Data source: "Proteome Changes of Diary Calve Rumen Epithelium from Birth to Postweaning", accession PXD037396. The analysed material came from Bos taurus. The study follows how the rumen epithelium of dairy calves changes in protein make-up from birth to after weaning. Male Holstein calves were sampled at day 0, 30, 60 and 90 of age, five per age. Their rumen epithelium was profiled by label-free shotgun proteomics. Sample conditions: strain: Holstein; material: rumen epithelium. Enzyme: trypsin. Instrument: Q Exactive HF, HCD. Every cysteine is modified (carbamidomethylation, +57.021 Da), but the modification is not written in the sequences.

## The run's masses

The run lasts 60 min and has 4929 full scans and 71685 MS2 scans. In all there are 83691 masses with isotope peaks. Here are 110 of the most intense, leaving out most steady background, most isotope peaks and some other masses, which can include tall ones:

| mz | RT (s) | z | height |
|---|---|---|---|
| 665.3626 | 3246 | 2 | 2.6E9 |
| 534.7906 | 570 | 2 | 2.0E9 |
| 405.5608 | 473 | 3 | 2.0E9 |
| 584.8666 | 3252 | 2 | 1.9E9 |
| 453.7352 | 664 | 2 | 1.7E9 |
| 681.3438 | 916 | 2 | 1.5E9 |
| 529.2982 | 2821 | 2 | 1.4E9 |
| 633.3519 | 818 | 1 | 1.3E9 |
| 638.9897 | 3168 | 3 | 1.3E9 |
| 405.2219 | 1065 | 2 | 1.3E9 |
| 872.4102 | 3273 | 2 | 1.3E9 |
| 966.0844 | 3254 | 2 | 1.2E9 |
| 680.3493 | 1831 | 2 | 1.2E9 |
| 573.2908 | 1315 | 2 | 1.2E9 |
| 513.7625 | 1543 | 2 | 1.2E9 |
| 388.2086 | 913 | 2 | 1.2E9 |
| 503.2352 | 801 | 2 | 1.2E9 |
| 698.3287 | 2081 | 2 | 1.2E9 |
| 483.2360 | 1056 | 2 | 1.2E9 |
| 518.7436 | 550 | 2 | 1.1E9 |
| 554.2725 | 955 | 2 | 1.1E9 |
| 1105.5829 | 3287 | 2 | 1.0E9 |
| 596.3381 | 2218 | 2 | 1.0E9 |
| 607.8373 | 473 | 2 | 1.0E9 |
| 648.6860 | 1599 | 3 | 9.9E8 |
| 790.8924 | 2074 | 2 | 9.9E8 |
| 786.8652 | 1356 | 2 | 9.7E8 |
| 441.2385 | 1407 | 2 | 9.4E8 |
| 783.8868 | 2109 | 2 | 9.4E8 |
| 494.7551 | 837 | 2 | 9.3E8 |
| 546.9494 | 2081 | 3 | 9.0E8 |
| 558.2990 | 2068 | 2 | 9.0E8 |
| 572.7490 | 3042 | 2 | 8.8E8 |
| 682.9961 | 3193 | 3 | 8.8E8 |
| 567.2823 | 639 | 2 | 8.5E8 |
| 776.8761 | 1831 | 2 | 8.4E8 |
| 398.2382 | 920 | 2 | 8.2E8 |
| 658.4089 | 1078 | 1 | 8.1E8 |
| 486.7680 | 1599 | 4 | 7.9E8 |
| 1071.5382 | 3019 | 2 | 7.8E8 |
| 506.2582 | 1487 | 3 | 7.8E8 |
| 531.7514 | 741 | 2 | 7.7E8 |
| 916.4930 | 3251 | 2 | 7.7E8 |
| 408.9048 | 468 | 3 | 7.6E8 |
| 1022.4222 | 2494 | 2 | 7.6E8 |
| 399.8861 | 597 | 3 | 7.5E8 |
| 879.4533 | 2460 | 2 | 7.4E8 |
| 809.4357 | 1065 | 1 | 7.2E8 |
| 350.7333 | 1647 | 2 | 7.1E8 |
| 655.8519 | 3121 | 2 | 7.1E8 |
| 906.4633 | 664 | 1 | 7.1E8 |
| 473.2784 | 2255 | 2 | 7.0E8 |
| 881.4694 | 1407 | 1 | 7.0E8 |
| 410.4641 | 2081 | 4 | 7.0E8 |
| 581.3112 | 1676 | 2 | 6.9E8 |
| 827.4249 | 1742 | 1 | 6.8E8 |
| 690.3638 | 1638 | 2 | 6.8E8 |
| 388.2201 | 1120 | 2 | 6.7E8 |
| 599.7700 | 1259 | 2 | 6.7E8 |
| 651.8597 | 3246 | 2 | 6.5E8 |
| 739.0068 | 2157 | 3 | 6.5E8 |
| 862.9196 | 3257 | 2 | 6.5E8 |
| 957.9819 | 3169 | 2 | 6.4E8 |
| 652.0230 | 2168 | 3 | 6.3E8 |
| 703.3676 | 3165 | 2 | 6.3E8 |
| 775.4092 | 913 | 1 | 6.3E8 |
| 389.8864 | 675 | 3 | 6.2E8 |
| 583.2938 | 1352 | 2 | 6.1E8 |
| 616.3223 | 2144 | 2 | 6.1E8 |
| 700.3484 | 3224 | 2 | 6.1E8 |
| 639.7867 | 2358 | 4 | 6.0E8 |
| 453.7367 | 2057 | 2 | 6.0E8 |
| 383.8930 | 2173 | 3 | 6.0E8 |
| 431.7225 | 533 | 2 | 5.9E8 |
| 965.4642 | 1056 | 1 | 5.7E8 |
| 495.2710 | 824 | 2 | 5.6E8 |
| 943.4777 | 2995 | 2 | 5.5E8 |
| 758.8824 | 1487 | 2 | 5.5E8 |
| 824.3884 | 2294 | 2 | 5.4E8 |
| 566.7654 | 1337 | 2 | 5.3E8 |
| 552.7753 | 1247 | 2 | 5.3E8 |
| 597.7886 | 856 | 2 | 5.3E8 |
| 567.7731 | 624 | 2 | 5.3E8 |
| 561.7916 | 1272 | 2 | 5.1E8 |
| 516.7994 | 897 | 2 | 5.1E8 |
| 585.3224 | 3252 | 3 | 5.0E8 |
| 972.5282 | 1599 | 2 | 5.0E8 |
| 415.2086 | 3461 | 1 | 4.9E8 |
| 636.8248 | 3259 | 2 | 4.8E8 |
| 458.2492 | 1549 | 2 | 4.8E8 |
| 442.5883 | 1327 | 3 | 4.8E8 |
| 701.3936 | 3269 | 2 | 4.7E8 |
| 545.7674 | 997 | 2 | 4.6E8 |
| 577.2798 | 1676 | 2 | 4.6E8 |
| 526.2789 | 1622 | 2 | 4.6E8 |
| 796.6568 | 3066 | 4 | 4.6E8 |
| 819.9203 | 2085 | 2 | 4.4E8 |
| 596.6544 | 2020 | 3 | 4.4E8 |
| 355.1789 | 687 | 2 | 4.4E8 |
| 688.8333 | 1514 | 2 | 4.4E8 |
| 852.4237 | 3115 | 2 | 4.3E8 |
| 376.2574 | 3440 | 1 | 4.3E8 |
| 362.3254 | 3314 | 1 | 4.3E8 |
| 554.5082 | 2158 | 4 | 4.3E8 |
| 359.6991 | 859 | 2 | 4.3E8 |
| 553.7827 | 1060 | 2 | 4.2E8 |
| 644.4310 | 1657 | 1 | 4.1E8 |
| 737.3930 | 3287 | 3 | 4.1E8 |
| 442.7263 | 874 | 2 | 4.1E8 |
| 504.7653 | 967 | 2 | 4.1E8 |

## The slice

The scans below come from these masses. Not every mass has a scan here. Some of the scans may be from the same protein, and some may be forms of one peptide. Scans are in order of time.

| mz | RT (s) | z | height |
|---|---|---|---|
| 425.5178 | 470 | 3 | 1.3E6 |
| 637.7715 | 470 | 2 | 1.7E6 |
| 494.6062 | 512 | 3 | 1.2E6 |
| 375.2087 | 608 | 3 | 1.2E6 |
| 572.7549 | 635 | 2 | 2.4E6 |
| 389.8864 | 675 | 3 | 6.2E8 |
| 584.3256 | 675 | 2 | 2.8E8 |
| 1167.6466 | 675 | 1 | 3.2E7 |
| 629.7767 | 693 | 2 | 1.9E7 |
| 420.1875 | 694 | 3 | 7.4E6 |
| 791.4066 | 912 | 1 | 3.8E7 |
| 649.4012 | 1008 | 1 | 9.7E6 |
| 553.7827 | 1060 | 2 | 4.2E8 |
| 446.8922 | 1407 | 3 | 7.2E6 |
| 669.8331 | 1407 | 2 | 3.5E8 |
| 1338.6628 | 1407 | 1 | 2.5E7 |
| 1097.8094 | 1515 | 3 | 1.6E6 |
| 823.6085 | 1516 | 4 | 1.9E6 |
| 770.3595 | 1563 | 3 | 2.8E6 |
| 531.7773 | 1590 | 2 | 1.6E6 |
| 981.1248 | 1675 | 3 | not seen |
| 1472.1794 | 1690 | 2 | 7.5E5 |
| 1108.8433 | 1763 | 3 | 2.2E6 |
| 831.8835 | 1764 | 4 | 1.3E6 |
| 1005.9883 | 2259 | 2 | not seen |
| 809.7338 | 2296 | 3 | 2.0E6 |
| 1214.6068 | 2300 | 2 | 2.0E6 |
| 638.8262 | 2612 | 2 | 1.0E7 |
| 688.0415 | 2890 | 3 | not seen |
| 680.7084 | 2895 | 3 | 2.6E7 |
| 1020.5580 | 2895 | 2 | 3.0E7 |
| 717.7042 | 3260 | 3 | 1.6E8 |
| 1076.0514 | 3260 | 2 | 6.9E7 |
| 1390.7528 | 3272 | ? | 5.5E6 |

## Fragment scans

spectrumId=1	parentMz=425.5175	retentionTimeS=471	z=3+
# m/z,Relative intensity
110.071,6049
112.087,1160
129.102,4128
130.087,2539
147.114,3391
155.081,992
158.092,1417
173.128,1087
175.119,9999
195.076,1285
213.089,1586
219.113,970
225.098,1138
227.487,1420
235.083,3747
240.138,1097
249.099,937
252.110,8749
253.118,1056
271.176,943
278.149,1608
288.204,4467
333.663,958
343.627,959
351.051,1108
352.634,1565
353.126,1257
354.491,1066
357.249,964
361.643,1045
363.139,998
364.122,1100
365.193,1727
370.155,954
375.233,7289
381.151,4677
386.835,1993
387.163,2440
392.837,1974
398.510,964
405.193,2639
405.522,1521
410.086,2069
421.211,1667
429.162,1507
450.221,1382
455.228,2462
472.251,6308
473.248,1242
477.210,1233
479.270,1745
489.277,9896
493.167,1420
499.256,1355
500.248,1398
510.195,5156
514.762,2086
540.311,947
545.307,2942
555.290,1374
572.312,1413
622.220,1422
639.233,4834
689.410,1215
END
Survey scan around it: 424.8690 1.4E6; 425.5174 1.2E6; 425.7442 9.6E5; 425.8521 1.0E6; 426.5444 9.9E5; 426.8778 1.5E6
Candidate: NHEEEM(+15.99)NSLR (confident)
From: Keratin, type I cytoskeletal 14 (KRT14, F1MC11) (or a close relative)
Peak assignments: Imm-H (110.071); Imm-R-NH3 (112.087); y1-NH3 (158.092); y1 (175.119); b2-NH3 (235.083); b2 (252.110); y2-NH3 (271.176); y2 (288.204); b3-H2O (363.139); b3-NH3 (364.122); y3 (375.233); b3 (381.151); y4-NH3 (472.251); y4 (489.277); b4-NH3 (493.167); b4 (510.195); y5-CH4SO (572.312); b5-NH3 (622.220); b5 (639.233)

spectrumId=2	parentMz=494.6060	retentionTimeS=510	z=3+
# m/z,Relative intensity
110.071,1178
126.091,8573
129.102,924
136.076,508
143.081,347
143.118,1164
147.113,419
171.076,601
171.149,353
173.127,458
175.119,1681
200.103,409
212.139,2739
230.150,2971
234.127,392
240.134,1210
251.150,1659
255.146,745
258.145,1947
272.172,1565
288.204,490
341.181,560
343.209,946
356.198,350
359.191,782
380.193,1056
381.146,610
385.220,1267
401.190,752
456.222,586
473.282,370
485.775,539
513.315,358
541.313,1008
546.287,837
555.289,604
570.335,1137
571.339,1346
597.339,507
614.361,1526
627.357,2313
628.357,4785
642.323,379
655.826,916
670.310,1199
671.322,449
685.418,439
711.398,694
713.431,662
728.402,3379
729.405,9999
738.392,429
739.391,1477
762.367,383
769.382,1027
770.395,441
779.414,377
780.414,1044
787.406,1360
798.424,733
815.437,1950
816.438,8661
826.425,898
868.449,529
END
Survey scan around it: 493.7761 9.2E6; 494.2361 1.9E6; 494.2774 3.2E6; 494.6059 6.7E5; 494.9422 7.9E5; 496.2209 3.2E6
Candidate: Q(+0.98)VRTKVVDVHDGK (leaning)
From: Keratin, type I cytoskeletal 14 (KRT14, F1MC11) (or a close relative), if the peptide is right
Peak assignments: Imm-H (110.071); y1-H2O (129.102); y1 (147.113); b3 (385.220); y4 (456.222); y5 (555.289); b5-NH3 (597.339); b5 (614.361); y11^2 (627.357); y6 (670.310); b6 (713.431); y7 (769.382); y8 (868.449)

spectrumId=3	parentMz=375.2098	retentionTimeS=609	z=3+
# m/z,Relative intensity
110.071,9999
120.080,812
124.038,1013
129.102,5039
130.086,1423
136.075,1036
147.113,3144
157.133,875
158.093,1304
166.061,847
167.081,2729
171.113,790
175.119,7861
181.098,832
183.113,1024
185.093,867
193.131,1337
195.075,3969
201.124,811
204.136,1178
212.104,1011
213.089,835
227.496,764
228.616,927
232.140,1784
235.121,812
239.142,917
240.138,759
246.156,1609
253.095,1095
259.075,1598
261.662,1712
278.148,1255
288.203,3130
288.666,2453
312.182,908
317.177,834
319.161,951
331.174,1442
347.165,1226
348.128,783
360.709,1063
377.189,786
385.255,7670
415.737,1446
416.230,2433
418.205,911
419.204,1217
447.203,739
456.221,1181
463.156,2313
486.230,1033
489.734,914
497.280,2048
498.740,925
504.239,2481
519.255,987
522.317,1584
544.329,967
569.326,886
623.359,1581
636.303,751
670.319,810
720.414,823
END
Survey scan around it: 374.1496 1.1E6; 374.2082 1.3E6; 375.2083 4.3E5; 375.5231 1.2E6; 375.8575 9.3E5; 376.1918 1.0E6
Candidate: (+26.02)-TKVVDVHDGK (leaning)
From: Keratin, type I cytoskeletal 14 (KRT14, F1MC11) (or a close relative), if the peptide is right
Peak assignments: Imm-H (110.071); y1-H2O (129.102); y1-NH3 (130.086); y1 (147.113); y2 (204.136); y4^2 (228.616); b2-NH3 (239.142); y5^2 (278.148); y3 (319.161); y4 (456.221); b5 (569.326); y6 (670.319)

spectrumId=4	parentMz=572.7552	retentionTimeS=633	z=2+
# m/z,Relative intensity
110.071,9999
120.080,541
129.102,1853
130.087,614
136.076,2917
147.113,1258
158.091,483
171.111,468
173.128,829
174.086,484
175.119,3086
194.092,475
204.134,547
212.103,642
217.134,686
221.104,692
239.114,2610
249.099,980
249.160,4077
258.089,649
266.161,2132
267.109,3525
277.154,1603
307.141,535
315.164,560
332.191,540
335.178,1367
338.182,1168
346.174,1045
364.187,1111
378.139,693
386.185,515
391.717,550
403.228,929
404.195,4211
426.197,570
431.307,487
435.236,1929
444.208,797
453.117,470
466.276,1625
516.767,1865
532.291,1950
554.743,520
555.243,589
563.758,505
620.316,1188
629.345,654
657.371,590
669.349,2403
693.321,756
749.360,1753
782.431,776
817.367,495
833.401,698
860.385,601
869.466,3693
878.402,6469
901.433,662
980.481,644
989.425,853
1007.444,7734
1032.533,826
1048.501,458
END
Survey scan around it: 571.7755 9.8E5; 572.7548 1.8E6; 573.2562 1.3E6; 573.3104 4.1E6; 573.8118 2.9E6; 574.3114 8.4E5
Candidate: HEEEMNSLR (confident)
From: Keratin, type I cytoskeletal 14 (KRT14, F1MC11) (or a close relative)
Peak assignments: Imm-H (110.071); y1-NH3 (158.091); y1 (175.119); a2 (239.114); b2-H2O (249.099); b2 (267.109); NSL internal (315.164); b3-H2O (378.139); y5 (620.316); y6 (749.360); y7-H2O (860.385); y7 (878.402); y8-H2O (989.425); y8 (1007.444)

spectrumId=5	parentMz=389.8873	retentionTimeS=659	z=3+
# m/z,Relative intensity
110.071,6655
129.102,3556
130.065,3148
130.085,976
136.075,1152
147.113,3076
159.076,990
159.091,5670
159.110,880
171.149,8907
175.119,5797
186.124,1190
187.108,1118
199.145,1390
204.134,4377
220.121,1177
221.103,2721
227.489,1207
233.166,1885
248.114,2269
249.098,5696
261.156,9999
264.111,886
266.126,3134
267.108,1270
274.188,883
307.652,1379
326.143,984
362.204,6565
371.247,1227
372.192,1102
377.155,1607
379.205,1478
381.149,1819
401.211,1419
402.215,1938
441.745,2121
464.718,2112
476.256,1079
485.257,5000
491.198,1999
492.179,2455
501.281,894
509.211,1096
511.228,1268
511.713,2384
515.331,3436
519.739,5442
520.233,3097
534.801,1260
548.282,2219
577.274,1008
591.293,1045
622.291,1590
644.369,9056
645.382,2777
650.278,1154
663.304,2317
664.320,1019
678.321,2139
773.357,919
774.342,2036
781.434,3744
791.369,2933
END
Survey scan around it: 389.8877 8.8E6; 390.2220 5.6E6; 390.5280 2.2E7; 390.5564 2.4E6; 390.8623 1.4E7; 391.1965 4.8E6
Candidate: VVSTHEQIVR (fairly confident)
From: Keratin, type I cytoskeletal 14 (KRT14, F1MC11) (or a close relative)
Peak assignments: Imm-H (110.071); a2 (171.149); y1 (175.119); b2 (199.145); y2 (274.188); y7^2 (441.745); y8-H2O^2 (476.256); y8^2 (485.257); y4 (515.331); y9^2 (534.801); y5 (644.369); y6 (781.434)

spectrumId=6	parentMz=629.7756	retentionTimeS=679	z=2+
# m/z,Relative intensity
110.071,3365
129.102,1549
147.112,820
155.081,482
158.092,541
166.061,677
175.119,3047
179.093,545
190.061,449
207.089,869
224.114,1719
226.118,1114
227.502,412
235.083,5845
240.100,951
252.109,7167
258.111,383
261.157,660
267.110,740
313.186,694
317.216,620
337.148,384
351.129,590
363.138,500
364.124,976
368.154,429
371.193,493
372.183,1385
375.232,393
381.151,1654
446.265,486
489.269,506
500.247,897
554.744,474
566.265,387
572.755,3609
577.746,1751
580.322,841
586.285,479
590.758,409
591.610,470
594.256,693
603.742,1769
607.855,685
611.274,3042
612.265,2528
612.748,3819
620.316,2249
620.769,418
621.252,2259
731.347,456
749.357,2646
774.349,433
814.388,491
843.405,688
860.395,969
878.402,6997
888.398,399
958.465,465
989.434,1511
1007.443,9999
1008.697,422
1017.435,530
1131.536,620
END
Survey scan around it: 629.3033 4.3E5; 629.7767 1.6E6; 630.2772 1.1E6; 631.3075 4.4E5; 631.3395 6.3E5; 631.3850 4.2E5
Relative to scan 1, the neutral mass is about 15.99 Da lighter. The peaks in common include that scan's b2, b3, y1 and y3.
Candidate: NHEEEMNSLR (confident)
From: Keratin, type I cytoskeletal 14 (KRT14, F1MC11) (or a close relative)
Peak assignments: Imm-H (110.071); y1-NH3 (158.092); y1 (175.119); a2 (224.114); b2-NH3 (235.083); b2 (252.109); HE internal (267.110); b3-H2O (363.138); b3-NH3 (364.124); y3 (375.232); b3 (381.151); y9^2 (572.755); y5 (620.316); prec-H2O^2 (620.769); y6-H2O (731.347); y6 (749.357); y7-H2O (860.395); y7 (878.402); y8-H2O (989.434); y8 (1007.443)

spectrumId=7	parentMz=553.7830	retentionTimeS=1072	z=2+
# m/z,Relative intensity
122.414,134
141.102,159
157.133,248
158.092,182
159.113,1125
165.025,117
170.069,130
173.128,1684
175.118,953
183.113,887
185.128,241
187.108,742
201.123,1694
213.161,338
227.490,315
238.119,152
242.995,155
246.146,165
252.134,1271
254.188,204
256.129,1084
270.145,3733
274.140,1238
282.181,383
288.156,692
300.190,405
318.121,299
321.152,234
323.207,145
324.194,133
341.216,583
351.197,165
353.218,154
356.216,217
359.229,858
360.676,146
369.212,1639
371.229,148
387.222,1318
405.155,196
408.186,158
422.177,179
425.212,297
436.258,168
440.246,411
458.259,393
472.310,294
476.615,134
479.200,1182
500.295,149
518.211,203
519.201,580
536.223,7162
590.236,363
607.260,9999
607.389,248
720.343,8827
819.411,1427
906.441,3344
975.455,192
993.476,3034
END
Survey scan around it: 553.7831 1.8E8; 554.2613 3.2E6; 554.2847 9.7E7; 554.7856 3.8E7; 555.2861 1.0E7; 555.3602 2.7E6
Candidate: ISSVLAGGSCR (confident)
From: Keratin, type I cytoskeletal 14 (KRT14, F1MC11) (or a close relative)
Peak assignments: LA-CO internal (157.133); y1-NH3 (158.092); SV-CO internal (159.113); a2 (173.128); y1 (175.118); b2-H2O (183.113); LA internal (185.128); SV internal (187.108); b2 (201.123); VL internal (213.161); SSV-H2O internal (256.129); b3-H2O (270.145); SSV internal (274.140); SVL-H2O internal (282.181); b3 (288.156); SVL internal (300.190); y2-NH3 (318.121); VLAG internal (341.216); a4 (359.229); y7^2 (360.676); b4-H2O (369.212); SVLA internal (371.229); b4 (387.222); y3-NH3 (405.155); y3 (422.177); y4 (479.200); y5-H2O (518.211); y5-NH3 (519.201); y5 (536.223); y6-NH3 (590.236); y6 (607.260); y7 (720.343); y8 (819.411); y9 (906.441); y10 (993.476)

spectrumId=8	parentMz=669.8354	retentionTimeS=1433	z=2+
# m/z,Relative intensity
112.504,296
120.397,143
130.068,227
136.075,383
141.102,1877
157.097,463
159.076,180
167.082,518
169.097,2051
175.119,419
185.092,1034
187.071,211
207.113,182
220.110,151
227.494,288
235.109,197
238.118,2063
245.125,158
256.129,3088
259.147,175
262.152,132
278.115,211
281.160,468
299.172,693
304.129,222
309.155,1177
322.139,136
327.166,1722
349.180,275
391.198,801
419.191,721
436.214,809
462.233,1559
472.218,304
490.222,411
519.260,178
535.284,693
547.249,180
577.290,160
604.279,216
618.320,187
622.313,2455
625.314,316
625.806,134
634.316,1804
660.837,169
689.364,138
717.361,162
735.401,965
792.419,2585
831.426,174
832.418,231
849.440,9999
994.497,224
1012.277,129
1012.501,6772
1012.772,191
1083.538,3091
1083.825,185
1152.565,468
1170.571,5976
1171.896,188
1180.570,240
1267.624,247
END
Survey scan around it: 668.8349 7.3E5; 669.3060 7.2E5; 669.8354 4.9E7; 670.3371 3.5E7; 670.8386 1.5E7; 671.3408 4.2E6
Candidate: APSAYGGLSVSSSR (confident)
From: Keratin, type I cytoskeletal 14 (KRT14, F1MC11) (or a close relative)
Peak assignments: Imm-Y (136.075); a2 (141.102); PS-CO internal (157.097); SA internal (159.076); PS-H2O internal (167.082); b2 (169.097); y1 (175.119); PS internal (185.092); b3-H2O (238.118); y2-NH3 (245.125); b3 (256.129); y2 (262.152); YGG internal (278.115); a4 (299.172); SAY-H2O internal (304.129); b4-H2O (309.155); SAY internal (322.139); b4 (327.166); y3 (349.180); YGGL internal (391.198); y4-NH3 (419.191); y4 (436.214); b5-H2O (472.218); y5 (535.284); b6 (547.249); y6 (622.313); y13-H2O^2 (625.314); y13-NH3^2 (625.806); y13^2 (634.316); a8 (689.364); b8 (717.361); y7 (735.401); y8 (792.419); y9-H2O (831.426); y9-NH3 (832.418); y9 (849.440); y10-H2O (994.497); y10 (1012.501); y11 (1083.538); y12-H2O (1152.565); y12 (1170.571); y13 (1267.624)

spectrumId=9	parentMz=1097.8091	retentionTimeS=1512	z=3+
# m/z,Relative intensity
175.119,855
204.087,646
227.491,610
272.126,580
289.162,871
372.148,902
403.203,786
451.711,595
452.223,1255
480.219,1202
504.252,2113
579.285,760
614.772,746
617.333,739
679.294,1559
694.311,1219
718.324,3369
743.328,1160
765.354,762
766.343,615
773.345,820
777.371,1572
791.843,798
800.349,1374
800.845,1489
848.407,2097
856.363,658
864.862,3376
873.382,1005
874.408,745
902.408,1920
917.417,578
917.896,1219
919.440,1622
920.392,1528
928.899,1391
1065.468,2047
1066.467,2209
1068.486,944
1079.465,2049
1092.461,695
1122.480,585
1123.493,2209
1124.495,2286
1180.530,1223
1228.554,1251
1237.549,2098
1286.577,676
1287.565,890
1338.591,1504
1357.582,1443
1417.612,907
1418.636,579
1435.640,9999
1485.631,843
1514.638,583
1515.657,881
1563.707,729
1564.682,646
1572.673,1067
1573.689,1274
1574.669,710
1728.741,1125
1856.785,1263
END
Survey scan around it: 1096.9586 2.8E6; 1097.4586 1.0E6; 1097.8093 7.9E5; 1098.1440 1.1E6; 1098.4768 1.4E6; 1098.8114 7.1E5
Candidate: AAEAHVDAHYYEQNEQPTGTCAACITGGNR (confident)
From: Adenosine kinase (ADK, A0AAA9RZ79)
Peak assignments: y1 (175.119); b3 (272.126); y2 (289.162); y4 (403.203); b9^2 (451.711); a5 (452.223); b5 (480.219); y5 (504.252); b6 (579.285); b11^2 (614.772); y6 (617.333); b12^2 (679.294); b7 (694.311); y14^2 (718.324); b13^2 (743.328); b8 (765.354); y15-H2O^2 (773.345); y7 (777.371); b14-NH3^2 (791.843); b14^2 (800.349); b14^2+i (800.845); y8 (848.407); b15-NH3^2 (856.363); b15^2 (864.862); b9 (902.408); y9 (919.440); b16-NH3^2 (920.392); b16^2 (928.899); b10 (1065.468); b10+i (1066.467); y10 (1079.465); y11 (1180.530); b11 (1228.554); y12 (1237.549); y13 (1338.591); b12 (1357.582); y14-H2O (1417.612); y14-NH3 (1418.636); y14 (1435.640); b13 (1485.631); y15 (1563.707); b15 (1728.741); b16 (1856.785)

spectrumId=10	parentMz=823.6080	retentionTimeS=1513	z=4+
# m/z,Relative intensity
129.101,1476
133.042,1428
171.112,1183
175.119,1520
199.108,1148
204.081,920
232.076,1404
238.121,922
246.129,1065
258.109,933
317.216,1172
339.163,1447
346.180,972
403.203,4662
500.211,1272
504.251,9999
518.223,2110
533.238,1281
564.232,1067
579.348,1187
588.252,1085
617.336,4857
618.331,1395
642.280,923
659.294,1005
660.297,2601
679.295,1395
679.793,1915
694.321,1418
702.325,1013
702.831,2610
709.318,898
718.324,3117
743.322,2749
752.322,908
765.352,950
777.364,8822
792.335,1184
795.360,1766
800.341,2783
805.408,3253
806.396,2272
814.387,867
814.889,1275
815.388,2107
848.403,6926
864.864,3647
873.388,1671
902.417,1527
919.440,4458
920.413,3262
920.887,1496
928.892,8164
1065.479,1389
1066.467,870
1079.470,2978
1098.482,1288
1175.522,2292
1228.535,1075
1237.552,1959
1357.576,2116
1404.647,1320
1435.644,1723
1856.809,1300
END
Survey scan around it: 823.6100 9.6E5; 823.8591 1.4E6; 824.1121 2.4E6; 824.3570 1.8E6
The same neutral mass as scan 9, in a different charge state and at about the same time. Recurring here: that scan's y6, y7, y8, y9, y10, y12, y14 and y14^2.
Candidate: AAEAHVDAHYYEQNEQPTGTCAACITGGNR (confident)
From: Adenosine kinase (ADK, A0AAA9RZ79)
Peak assignments: Imm-C(cam) (133.042); PT-CO internal (171.112); y1 (175.119); PT internal (199.108); CA-CO internal (204.081); CA internal (232.076); EQ internal (258.109); y3 (346.180); y4 (403.203); QNEQ internal (500.211); y5 (504.251); b10^2 (533.238); y6 (617.336); b12^2 (679.295); b12^2+i (679.793); b7 (694.321); y14-H2O^2 (709.318); y14^2 (718.324); b13^2 (743.322); b8 (765.352); y7 (777.364); b14^2 (800.341); y8 (848.403); b15^2 (864.864); b9 (902.417); y9 (919.440); b16^2 (928.892); b10 (1065.479); y10 (1079.470); b20-NH3^2 (1098.482); b11 (1228.535); y12 (1237.552); b12 (1357.576); y14 (1435.644)

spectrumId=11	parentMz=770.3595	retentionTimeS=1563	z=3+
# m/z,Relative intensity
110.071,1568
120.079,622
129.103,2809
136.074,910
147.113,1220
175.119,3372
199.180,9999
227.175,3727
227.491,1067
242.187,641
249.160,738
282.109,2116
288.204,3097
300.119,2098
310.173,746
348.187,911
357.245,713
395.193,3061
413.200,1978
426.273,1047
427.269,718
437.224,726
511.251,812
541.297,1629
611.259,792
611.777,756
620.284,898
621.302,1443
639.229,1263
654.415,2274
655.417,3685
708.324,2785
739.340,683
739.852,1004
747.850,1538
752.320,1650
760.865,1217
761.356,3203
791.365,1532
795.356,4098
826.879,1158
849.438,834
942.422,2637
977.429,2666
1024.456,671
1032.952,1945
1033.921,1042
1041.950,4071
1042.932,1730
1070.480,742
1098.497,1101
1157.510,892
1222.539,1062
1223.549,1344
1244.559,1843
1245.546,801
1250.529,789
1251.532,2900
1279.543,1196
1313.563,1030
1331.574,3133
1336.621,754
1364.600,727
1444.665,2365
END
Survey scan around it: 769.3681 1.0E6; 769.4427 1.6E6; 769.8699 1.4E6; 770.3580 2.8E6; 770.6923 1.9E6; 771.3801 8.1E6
Candidate: LLEGEDAHLSSSQFSSGSQSSR (confident)
From: Keratin, type I cytoskeletal 14 (KRT14, F1MC11) (or a close relative)
Peak assignments: Imm-H (110.071); Imm-F (120.079); y1 (175.119); a2 (199.180); b2 (227.175); b12^2 (620.284); y6 (621.302); y7 (708.324); y15^2 (791.365); y8 (795.356); y16^2 (826.879); y9 (942.422); y19^2 (977.429); b20^2 (1024.456); y20-H2O^2 (1032.952); y20^2 (1041.950); y10 (1070.480); y21^2 (1098.497); y11 (1157.510); y12 (1244.559); y13-H2O (1313.563); y13 (1331.574); y14 (1444.665)

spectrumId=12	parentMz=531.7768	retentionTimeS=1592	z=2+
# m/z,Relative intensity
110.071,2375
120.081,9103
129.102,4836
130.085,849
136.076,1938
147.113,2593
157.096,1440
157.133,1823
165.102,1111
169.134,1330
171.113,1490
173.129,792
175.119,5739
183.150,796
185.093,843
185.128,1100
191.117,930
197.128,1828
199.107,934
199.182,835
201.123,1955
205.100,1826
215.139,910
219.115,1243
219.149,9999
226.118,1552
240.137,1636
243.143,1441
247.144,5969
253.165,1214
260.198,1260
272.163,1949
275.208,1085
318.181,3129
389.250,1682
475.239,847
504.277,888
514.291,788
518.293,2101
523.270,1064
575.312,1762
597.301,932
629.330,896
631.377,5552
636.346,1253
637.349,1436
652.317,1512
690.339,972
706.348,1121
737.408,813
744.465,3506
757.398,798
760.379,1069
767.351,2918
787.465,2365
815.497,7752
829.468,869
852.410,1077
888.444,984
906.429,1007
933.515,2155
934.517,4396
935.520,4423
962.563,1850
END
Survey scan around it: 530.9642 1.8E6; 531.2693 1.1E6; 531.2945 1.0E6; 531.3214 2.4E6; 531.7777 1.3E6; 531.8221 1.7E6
Candidate: unknown

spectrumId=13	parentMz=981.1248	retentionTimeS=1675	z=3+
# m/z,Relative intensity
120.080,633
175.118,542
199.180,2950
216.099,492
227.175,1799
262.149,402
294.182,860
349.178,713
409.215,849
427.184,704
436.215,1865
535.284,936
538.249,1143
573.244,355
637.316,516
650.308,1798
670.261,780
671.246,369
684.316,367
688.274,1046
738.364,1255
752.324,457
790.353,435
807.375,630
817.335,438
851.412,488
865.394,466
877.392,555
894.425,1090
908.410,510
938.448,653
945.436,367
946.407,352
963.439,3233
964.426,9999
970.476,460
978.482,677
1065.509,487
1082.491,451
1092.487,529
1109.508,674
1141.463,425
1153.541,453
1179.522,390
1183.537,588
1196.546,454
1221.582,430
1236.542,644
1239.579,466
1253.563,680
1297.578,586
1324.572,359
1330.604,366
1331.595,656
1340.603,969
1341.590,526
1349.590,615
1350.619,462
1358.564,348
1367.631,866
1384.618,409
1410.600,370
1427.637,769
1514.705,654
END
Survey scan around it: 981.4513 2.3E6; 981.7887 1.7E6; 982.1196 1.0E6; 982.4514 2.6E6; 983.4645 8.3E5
Compared with scan 11, the neutral mass is about 632.30 Da heavier. Recurring here: scan 11's b2 and y1. Moved by the same mass: that scan's y7 to 1340.603 (y13 here), y8 to 1427.637 (y14 here).
Candidate: LLEGEDAHLSSSQFSSGSQSSR(+0.98)DVSSSR (fairly confident)
From: Keratin, type I cytoskeletal 14 (KRT14, F1MC11) (or a close relative)
Peak assignments: Imm-F (120.080); y1 (175.118); a2 (199.180); b2 (227.175); y2 (262.149); y3 (349.178); AHLS internal (409.215); y4 (436.215); y5 (535.284); y6 (650.308); b13^2 (684.316); y7-NH3 (790.353); y7 (807.375); b8 (865.394); y8-NH3 (877.392); y8 (894.425); b18-NH3^2 (908.410); y9-H2O (963.439); y9-NH3 (964.426); b9 (978.482); b10 (1065.509); y10-NH3 (1092.487); y10 (1109.508); y11-NH3 (1179.522); y11 (1196.546); b12-H2O (1221.582); y12-NH3 (1236.542); b12 (1239.579); y12 (1253.563); b26-H2O^2 (1331.595); y13 (1340.603); y26-NH3^2 (1349.590); b13-NH3 (1350.619); b13 (1367.631); y14-NH3 (1410.600); y14 (1427.637); b14 (1514.705)

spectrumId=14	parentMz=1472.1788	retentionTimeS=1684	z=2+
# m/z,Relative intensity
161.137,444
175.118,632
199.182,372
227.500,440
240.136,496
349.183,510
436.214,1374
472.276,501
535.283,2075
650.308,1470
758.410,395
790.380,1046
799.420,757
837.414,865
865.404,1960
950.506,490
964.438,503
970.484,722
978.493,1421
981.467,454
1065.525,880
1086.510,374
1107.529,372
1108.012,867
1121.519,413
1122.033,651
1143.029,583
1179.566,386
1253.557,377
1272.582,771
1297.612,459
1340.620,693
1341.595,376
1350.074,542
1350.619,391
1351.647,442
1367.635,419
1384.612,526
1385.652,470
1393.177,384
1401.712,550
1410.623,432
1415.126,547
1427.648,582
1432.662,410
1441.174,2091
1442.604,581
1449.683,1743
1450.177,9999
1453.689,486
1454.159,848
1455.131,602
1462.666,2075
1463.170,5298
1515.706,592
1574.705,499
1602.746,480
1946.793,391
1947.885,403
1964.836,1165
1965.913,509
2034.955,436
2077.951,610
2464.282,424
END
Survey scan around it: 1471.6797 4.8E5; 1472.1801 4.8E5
Candidate: LLEGEDAHLSSSQFSSGSQ(+0.98)SSRDVSSSR isolated at M+2 (fairly confident)
From: Keratin, type I cytoskeletal 14 (KRT14, F1MC11) (or a close relative)
Peak assignments: y1 (175.118); a2 (199.182); y3 (349.183); y4 (436.214); y5 (535.283); y6 (650.308); a8 (837.414); b8 (865.404); b9 (978.493); b10 (1065.525); y22^2 (1143.029); y12 (1253.557); y13 (1340.620); b13-NH3 (1350.619); b13 (1367.635); y14-NH3 (1410.623); y14 (1427.648); prec-NH3^2 (1462.666); prec-NH3^2+i (1463.170); y15 (1574.705)

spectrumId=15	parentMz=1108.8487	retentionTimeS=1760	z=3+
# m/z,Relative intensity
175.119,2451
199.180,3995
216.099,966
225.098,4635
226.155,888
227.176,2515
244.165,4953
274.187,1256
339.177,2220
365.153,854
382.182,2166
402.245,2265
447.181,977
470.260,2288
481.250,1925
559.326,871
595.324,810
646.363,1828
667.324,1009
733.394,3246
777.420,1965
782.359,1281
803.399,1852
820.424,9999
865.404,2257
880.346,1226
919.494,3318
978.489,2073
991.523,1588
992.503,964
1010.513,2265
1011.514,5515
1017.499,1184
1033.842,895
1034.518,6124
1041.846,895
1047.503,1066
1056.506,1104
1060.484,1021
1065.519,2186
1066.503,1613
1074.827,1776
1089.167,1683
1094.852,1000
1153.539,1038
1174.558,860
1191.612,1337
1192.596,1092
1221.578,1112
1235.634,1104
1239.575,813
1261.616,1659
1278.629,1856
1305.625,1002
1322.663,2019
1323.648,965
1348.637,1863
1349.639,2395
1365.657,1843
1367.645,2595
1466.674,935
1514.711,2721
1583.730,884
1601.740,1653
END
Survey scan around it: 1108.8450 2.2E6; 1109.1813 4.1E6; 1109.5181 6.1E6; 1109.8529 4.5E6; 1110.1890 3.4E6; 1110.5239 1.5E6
Compared with scan 13, the neutral mass is about 383.17 Da heavier. Recurring here: that scan's b2, b8, b9, b10, b12, b13, b14 and y1.
Candidate: LLEGEDAHLSSSQFSSGSQSSRDVSSSR(+0.98)QVR (fairly confident)
From: Keratin, type I cytoskeletal 14 (KRT14, F1MC11) (or a close relative)
Peak assignments: y1 (175.119); a2 (199.180); SQ internal (216.099); b2 (227.176); y2 (274.187); y3 (402.245); y4 (559.326); y5 (646.363); y6 (733.394); y7-NH3 (803.399); y7 (820.424); b8 (865.404); y8 (919.494); b9 (978.489); y9-NH3 (1017.499); y9 (1034.518); b10-H2O (1047.503); b10 (1065.519); b12-H2O (1221.578); b12 (1239.575); b13-H2O (1349.639); b13 (1367.645); b14 (1514.711); b15-H2O (1583.730); b15 (1601.740)

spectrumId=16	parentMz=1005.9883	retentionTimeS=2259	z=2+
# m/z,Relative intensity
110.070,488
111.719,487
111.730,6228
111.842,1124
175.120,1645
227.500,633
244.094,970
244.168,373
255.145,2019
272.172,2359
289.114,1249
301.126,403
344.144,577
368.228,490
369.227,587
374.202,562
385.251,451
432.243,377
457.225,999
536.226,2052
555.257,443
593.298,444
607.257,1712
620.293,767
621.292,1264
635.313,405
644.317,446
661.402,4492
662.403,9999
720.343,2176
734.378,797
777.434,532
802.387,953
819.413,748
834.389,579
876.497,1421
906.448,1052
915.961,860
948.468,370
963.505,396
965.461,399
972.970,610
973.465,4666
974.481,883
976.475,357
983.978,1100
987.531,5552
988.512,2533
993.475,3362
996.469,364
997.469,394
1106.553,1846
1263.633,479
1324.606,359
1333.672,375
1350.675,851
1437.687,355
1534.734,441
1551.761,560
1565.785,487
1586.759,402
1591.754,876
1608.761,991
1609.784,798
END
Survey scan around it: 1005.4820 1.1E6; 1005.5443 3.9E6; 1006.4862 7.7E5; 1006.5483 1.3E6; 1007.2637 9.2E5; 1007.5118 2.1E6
Candidate: SSGGIGGGSSRISSVLAGGSCR isolated at M+2 (fairly confident)
From: Keratin, type I cytoskeletal 14 (KRT14, F1MC11) (or a close relative)
Peak assignments: y1 (175.120); b4 (289.114); y5 (536.226); b8-H2O (555.257); y6 (607.257); y7 (720.343); y8-NH3 (802.387); y8 (819.413); y9 (906.448); y10 (993.475); prec-NH3^2 (996.469); y11 (1106.553)

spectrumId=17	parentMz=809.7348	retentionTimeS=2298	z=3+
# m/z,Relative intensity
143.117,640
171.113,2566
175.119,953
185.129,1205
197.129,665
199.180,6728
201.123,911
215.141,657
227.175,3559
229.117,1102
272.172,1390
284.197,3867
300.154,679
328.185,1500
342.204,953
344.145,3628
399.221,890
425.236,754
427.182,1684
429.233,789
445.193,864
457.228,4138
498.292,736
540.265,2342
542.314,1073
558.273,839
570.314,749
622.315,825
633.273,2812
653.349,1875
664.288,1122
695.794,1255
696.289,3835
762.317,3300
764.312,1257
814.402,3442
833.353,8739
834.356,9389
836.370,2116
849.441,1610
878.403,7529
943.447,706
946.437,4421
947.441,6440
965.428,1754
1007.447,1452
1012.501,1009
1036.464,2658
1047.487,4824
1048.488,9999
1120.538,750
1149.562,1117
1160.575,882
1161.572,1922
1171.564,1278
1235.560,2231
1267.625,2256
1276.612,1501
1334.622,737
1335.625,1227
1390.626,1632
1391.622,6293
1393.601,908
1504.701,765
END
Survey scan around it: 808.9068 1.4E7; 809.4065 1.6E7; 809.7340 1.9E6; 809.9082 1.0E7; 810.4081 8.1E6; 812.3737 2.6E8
Candidate: ISSVLAGGSCRAPSAYGGLSVSSSR isolated at M+1 (tentative)
From: Keratin, type I cytoskeletal 14 (KRT14, F1MC11) (or a close relative), if the peptide is right
Peak assignments: y1 (175.119); b2 (201.123); y6 (622.315); y9 (849.441); y10 (1012.501); y13 (1267.625)

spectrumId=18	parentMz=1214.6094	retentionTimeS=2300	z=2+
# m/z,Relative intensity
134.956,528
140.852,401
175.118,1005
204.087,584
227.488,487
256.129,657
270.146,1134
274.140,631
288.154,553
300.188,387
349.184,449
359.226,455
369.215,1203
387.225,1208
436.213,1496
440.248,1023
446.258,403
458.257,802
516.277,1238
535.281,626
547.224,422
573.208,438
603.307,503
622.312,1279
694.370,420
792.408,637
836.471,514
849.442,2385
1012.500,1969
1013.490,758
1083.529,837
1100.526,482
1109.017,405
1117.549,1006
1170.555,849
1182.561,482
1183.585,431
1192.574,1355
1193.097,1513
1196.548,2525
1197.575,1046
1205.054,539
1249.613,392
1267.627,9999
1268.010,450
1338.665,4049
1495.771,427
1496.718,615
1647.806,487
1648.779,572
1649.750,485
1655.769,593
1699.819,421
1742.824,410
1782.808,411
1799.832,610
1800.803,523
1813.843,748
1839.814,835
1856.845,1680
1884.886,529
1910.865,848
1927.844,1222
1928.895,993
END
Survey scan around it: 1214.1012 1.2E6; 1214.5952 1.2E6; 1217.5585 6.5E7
Candidate: ISSVLAGGSCRAPSAYGGLSVSSSR isolated at M+2 (confident)
From: Keratin, type I cytoskeletal 14 (KRT14, F1MC11) (or a close relative)
Peak assignments: y1 (175.118); APS internal (256.129); b3-H2O (270.146); SSV internal (274.140); b3 (288.154); y3 (349.184); a4 (359.226); b4-H2O (369.215); b4 (387.225); y4 (436.213); y5 (535.281); y6 (622.312); y8 (792.408); y9 (849.442); y10 (1012.500); y11 (1083.529); b24-H2O^2 (1117.549); y12 (1170.555); y13-H2O (1249.613); y13 (1267.627); y14 (1338.665)

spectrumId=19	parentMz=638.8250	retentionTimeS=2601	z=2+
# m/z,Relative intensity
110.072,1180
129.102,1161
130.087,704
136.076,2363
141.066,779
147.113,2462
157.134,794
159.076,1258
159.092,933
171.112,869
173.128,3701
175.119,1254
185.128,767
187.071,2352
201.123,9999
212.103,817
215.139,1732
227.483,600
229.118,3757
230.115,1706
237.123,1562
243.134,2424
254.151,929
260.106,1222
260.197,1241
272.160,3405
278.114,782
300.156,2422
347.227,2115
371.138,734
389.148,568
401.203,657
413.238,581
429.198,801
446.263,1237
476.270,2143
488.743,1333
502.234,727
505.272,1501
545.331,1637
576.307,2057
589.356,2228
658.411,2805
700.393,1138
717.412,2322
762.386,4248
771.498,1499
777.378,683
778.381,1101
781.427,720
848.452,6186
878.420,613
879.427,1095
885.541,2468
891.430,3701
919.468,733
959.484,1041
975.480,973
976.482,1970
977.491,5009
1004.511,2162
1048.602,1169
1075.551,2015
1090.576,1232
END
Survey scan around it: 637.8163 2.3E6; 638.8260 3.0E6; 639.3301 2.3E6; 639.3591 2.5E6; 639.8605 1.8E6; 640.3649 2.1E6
Candidate: ADLEMQIESLK (confident)
From: Keratin, type I cytoskeletal 14 (KRT14, F1MC11) (or a close relative)
Peak assignments: y1-H2O (129.102); y1-NH3 (130.087); y1 (147.113); a2 (159.076); b2 (187.071); y2 (260.197); a3 (272.160); b3 (300.156); y3 (347.227); EMQ-H2O internal (371.138); EMQ internal (389.148); a4 (401.203); b4 (429.198); y4 (476.270); LEMQ internal (502.234); y5 (589.356); y6-NH3 (700.393); y6 (717.412); y7 (848.452); y8-H2O (959.484); y8 (977.491); y9 (1090.576)
Probably co-isolated: GATYNIIVEAVK, charge 2, m/z 639.36; its peaks: b3 (230.115); y4 (446.263); y5 (545.331); y6 (658.411); y7 (771.498); y8 (885.541); y9 (1048.602)

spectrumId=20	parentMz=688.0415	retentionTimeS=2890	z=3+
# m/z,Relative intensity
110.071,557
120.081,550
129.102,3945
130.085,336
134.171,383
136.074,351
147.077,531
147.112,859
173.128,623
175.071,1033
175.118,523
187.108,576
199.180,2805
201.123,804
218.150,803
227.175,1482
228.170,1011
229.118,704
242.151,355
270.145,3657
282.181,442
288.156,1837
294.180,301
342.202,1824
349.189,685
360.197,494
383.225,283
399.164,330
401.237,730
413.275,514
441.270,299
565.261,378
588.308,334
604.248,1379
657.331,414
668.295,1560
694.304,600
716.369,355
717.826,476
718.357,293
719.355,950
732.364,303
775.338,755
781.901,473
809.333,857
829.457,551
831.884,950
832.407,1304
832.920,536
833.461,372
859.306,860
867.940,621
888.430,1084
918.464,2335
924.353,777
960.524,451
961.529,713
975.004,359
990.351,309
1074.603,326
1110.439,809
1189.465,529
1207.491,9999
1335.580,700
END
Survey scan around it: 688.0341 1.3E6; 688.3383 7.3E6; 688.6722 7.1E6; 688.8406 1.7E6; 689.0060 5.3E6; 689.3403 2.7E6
Candidate: ILTATVDNANVVLQIDNAR with a sodium ion in place of a proton (+21.982 Da); the site is not settled (fairly confident)
From: Keratin, type I cytoskeletal 14 (KRT14, F1MC11) (or a close relative)
Peak assignments: y1 (175.118); a2 (199.180); b2 (227.175); y3 (360.197); y5 (588.308); y6 (716.369); y13^2 (732.364); y14^2 (781.901); y7 (829.457); y16^2 (867.940); y17^2 (918.464); y18^2 (975.004)

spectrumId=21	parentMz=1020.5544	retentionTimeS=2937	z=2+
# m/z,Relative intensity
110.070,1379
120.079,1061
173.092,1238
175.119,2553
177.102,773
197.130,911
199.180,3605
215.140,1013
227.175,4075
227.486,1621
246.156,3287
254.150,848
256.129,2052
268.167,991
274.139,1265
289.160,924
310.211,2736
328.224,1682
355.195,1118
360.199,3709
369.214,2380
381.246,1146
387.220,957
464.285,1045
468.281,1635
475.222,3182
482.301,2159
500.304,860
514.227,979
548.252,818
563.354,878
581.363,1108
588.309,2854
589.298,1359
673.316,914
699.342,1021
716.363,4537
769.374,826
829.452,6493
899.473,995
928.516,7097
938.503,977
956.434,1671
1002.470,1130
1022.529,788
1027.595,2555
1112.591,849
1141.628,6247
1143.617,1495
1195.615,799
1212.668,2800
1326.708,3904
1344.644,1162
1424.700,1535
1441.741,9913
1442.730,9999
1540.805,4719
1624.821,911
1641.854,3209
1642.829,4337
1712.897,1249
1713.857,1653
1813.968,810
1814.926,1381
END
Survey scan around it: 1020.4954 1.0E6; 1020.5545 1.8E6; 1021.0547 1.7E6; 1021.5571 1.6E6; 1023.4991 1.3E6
Relative to scan 20, the neutral mass is about 22.01 Da lighter. The peaks in common include scan 20's b2, y1, y3, y5, y6 and y7.
Candidate: ILTATVDNANVVLQIDNAR (confident)
From: Keratin, type I cytoskeletal 14 (KRT14, F1MC11) (or a close relative)
Peak assignments: TA internal (173.092); y1 (175.119); LT-H2O internal (197.130); a2 (199.180); LT internal (215.140); b2 (227.175); y2 (246.156); TAT-H2O internal (256.129); TAT internal (274.139); b3-H2O (310.211); b3 (328.224); y3 (360.199); b4-H2O (381.246); LTAT internal (387.220); y4 (475.222); b5-H2O (482.301); b5 (500.304); b6-H2O (581.363); y5 (588.309); y6-NH3 (699.342); y6 (716.363); y7 (829.452); b9 (899.473); y8 (928.516); y9 (1027.595); b11 (1112.591); y10 (1141.628); y11 (1212.668); y12 (1326.708); y13-NH3 (1424.700); y13 (1441.741); y14 (1540.805); y15-NH3 (1624.821); y15 (1641.854); y16 (1712.897)

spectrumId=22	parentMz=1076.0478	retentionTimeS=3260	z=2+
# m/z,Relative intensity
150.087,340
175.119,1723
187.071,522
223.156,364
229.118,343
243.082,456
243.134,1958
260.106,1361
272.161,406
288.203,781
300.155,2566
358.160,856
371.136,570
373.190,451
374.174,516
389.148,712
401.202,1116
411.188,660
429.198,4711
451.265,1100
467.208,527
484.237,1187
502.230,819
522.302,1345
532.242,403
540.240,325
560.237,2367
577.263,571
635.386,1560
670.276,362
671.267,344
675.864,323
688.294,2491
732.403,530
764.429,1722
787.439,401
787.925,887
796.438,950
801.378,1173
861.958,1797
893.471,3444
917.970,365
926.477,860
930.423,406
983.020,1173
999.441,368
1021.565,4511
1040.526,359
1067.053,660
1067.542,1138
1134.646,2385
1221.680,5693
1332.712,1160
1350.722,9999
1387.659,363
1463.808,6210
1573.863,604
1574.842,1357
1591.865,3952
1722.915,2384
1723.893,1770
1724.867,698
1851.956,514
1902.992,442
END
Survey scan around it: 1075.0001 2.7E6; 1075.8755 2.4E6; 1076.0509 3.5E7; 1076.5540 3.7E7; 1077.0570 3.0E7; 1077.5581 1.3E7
Compared with scan 19, the neutral mass is about 874.45 Da heavier. The peaks in common include scan 19's b2, b3 and b4. Moved by the same mass: that scan's y1 to 1021.565 (y8 here), y2 to 1134.646 (y9 here), y3 to 1221.680 (y10 here), y4 to 1350.722 (y11 here), y5 to 1463.808 (y12 here).
Candidate: ADLEMQIESLKEELAYLR (confident)
From: Keratin, type I cytoskeletal 14 (KRT14, F1MC11) (or a close relative)
Peak assignments: y1 (175.119); b2 (187.071); DL internal (229.118); LE internal (243.134); MQ internal (260.106); a3 (272.161); y2 (288.203); b3 (300.155); DLE internal (358.160); EMQ-H2O internal (371.136); MQI internal (373.190); LEM internal (374.174); EMQ internal (389.148); a4 (401.202); b4-H2O (411.188); b4 (429.198); y3 (451.265); LEMQ internal (502.230); y4 (522.302); a5 (532.242); b5 (560.237); y5 (635.386); b6-NH3 (671.267); y11^2 (675.864); b6 (688.294); y12^2 (732.403); y6 (764.429); y13-H2O^2 (787.439); y13-NH3^2 (787.925); y13^2 (796.438); b7 (801.378); y14^2 (861.958); y7 (893.471); y15-NH3^2 (917.970); y15^2 (926.477); b8 (930.423); y16^2 (983.020); b9-H2O (999.441); y8 (1021.565); y17^2 (1040.526); prec-H2O^2 (1067.053); prec-NH3^2 (1067.542); y9 (1134.646); y10 (1221.680); y11-H2O (1332.712); y11 (1350.722); y12 (1463.808); y13-H2O (1573.863); y13-NH3 (1574.842); y13 (1591.865); y14 (1722.915); y15 (1851.956)

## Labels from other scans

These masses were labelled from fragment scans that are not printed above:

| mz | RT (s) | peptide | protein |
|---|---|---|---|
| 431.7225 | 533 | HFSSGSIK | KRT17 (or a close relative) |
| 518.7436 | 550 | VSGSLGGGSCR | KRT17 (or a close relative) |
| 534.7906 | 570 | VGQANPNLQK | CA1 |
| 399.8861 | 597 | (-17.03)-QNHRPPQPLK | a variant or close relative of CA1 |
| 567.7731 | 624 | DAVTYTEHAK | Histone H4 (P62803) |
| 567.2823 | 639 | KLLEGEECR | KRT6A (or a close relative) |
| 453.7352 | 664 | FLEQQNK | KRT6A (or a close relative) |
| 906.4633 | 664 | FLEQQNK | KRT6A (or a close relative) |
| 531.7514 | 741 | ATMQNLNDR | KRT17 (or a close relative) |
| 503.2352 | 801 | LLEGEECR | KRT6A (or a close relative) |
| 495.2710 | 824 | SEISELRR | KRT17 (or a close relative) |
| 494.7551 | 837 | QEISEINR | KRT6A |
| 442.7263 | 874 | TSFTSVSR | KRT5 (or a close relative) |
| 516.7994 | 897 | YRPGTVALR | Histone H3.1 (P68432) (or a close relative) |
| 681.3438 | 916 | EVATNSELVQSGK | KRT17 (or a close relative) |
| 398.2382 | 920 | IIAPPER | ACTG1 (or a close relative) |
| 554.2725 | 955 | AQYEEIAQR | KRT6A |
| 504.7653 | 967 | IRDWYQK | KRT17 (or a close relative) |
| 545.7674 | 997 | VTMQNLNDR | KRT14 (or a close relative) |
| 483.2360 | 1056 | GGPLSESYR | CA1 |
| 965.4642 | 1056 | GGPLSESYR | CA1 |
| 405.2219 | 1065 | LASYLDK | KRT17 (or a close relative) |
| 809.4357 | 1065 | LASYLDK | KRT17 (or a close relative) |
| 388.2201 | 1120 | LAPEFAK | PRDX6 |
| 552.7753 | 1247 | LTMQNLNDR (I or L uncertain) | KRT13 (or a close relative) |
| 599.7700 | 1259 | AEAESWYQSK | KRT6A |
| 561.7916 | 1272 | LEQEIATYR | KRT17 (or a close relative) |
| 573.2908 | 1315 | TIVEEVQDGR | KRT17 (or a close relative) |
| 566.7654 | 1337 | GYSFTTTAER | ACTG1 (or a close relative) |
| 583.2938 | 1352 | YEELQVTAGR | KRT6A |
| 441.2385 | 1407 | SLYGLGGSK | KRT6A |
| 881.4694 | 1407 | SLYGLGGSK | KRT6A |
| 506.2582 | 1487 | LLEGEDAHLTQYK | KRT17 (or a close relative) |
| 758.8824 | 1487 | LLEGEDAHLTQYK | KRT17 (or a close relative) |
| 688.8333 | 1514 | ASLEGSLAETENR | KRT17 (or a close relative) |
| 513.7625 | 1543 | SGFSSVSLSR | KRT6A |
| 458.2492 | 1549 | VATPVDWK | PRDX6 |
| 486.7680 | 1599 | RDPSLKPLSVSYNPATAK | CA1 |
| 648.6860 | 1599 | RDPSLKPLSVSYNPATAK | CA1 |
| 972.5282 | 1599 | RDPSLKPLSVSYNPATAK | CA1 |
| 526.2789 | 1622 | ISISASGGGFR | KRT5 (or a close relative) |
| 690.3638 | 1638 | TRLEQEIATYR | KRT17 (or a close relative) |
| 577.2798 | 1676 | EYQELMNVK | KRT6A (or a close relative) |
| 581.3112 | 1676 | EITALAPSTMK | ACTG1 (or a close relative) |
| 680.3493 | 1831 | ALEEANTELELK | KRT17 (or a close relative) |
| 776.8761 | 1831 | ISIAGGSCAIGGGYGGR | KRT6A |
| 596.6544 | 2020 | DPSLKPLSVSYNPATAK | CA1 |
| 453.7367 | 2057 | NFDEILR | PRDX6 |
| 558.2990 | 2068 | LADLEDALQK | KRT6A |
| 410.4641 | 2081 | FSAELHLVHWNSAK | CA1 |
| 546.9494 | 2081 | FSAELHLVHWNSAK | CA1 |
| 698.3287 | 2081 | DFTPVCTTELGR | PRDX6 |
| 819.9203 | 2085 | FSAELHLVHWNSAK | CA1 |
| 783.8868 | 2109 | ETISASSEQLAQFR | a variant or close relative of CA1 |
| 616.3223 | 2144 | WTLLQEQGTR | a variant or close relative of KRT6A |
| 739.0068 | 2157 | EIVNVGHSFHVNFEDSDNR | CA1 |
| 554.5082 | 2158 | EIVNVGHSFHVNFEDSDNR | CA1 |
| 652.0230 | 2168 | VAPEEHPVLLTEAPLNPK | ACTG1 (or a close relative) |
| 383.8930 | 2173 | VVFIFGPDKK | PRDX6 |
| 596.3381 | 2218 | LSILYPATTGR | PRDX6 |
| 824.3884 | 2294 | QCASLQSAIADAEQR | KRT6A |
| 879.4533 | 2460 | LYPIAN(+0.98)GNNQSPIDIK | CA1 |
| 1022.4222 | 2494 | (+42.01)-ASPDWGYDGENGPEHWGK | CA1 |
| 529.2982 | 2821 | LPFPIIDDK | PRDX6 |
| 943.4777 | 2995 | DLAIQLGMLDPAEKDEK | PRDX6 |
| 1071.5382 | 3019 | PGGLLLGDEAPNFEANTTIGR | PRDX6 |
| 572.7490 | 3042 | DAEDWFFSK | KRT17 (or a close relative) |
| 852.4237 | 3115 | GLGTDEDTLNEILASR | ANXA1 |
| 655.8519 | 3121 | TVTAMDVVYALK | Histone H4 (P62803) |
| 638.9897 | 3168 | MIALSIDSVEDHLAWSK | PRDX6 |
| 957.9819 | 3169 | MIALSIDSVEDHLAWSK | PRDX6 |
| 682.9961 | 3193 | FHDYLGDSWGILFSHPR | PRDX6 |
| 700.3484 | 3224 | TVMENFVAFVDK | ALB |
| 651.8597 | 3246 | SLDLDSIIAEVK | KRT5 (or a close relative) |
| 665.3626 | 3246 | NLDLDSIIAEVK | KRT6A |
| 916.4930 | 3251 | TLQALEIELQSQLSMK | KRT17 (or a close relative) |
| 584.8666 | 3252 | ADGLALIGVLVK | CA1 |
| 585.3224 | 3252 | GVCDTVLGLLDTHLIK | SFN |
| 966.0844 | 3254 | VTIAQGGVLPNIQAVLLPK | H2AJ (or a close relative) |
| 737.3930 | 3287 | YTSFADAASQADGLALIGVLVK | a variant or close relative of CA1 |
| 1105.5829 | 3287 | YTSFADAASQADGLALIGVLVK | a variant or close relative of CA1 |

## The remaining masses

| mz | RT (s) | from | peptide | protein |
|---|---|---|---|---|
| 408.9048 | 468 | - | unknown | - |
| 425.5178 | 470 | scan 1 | NHEEEM(+15.99)NSLR | KRT14 (or a close relative) |
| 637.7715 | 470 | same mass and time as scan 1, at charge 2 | NHEEEM(+15.99)NSLR | KRT14 (or a close relative) |
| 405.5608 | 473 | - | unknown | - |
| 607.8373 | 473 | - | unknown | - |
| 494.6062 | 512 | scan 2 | Q(+0.98)VRTKVVDVHDGK (uncertain) | KRT14 (or a close relative), if the peptide is right |
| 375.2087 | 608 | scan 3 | (+26.02)-TKVVDVHDGK (uncertain) | KRT14 (or a close relative), if the peptide is right |
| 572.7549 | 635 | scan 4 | HEEEMNSLR | KRT14 (or a close relative) |
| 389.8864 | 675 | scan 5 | VVSTHEQIVR | KRT14 (or a close relative) |
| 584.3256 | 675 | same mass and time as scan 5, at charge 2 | VVSTHEQIVR | KRT14 (or a close relative) |
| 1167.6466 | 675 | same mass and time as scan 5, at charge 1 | VVSTHEQIVR | KRT14 (or a close relative) |
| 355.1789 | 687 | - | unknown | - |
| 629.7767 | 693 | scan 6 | NHEEEMNSLR | KRT14 (or a close relative) |
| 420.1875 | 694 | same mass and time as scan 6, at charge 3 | NHEEEMNSLR | KRT14 (or a close relative) |
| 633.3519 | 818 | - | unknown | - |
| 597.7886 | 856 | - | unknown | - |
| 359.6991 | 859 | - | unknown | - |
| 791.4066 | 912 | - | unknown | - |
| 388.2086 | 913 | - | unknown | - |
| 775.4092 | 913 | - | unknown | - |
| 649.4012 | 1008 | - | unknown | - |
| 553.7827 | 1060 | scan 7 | ISSVLAGGSCR | KRT14 (or a close relative) |
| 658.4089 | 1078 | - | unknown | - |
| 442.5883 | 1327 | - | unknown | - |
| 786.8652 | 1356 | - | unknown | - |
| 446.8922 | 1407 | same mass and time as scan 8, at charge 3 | APSAYGGLSVSSSR | KRT14 (or a close relative) |
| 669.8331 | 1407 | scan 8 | APSAYGGLSVSSSR | KRT14 (or a close relative) |
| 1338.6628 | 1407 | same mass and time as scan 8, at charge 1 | APSAYGGLSVSSSR | KRT14 (or a close relative) |
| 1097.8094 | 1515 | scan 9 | AAEAHVDAHYYEQNEQPTGTCAACITGGNR | ADK |
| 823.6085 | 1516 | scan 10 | AAEAHVDAHYYEQNEQPTGTCAACITGGNR | ADK |
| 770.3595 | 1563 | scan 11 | LLEGEDAHLSSSQFSSGSQSSR | KRT14 (or a close relative) |
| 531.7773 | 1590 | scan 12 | unknown | - |
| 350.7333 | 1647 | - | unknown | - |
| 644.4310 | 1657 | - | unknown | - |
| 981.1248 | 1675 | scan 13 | LLEGEDAHLSSSQFSSGSQSSR(+0.98)DVSSSR | KRT14 (or a close relative) |
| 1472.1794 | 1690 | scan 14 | LLEGEDAHLSSSQFSSGSQ(+0.98)SSRDVSSSR isolated at M+2 | KRT14 (or a close relative) |
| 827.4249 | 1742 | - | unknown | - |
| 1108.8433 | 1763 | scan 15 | LLEGEDAHLSSSQFSSGSQSSRDVSSSR(+0.98)QVR | KRT14 (or a close relative) |
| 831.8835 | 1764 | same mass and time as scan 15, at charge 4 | LLEGEDAHLSSSQFSSGSQSSRDVSSSR(+0.98)QVR | KRT14 (or a close relative) |
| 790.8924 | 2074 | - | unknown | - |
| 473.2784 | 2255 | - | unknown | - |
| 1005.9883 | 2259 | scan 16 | SSGGIGGGSSRISSVLAGGSCR isolated at M+2 | KRT14 (or a close relative) |
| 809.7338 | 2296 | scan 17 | ISSVLAGGSCRAPSAYGGLSVSSSR isolated at M+1 (uncertain) | KRT14 (or a close relative), if the peptide is right |
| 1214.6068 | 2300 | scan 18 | ISSVLAGGSCRAPSAYGGLSVSSSR isolated at M+2 | KRT14 (or a close relative) |
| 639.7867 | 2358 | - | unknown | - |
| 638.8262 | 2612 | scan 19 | ADLEMQIESLK | KRT14 (or a close relative) |
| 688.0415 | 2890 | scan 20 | ILTATVDNANVVLQIDNAR with a sodium ion in place of a proton (+21.982 Da); the site is not settled | KRT14 (or a close relative) |
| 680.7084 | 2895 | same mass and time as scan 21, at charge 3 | ILTATVDNANVVLQIDNAR | KRT14 (or a close relative) |
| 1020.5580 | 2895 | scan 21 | ILTATVDNANVVLQIDNAR | KRT14 (or a close relative) |
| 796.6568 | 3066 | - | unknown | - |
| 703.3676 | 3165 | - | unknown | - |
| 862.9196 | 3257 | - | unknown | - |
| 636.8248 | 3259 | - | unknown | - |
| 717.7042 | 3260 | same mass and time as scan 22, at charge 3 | ADLEMQIESLKEELAYLR | KRT14 (or a close relative) |
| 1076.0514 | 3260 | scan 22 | ADLEMQIESLKEELAYLR | KRT14 (or a close relative) |
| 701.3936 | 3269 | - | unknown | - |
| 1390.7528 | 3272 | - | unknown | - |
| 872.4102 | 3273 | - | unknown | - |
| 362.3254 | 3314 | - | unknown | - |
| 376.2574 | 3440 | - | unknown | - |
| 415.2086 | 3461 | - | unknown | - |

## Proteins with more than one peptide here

- Scans 1, 4, 5, 6, 7, 8, 11, 13, 14, 15, 16, 18, 19, 20, 21 and 22: 13 peptides of Keratin, type I cytoskeletal 14 (KRT14, F1MC11). These scans cover residues 54-89, 220-238, 277-294, 296-305, 462-492 and 503-512 of its 515 residues. Scans 2, 3 and 17 may belong here too.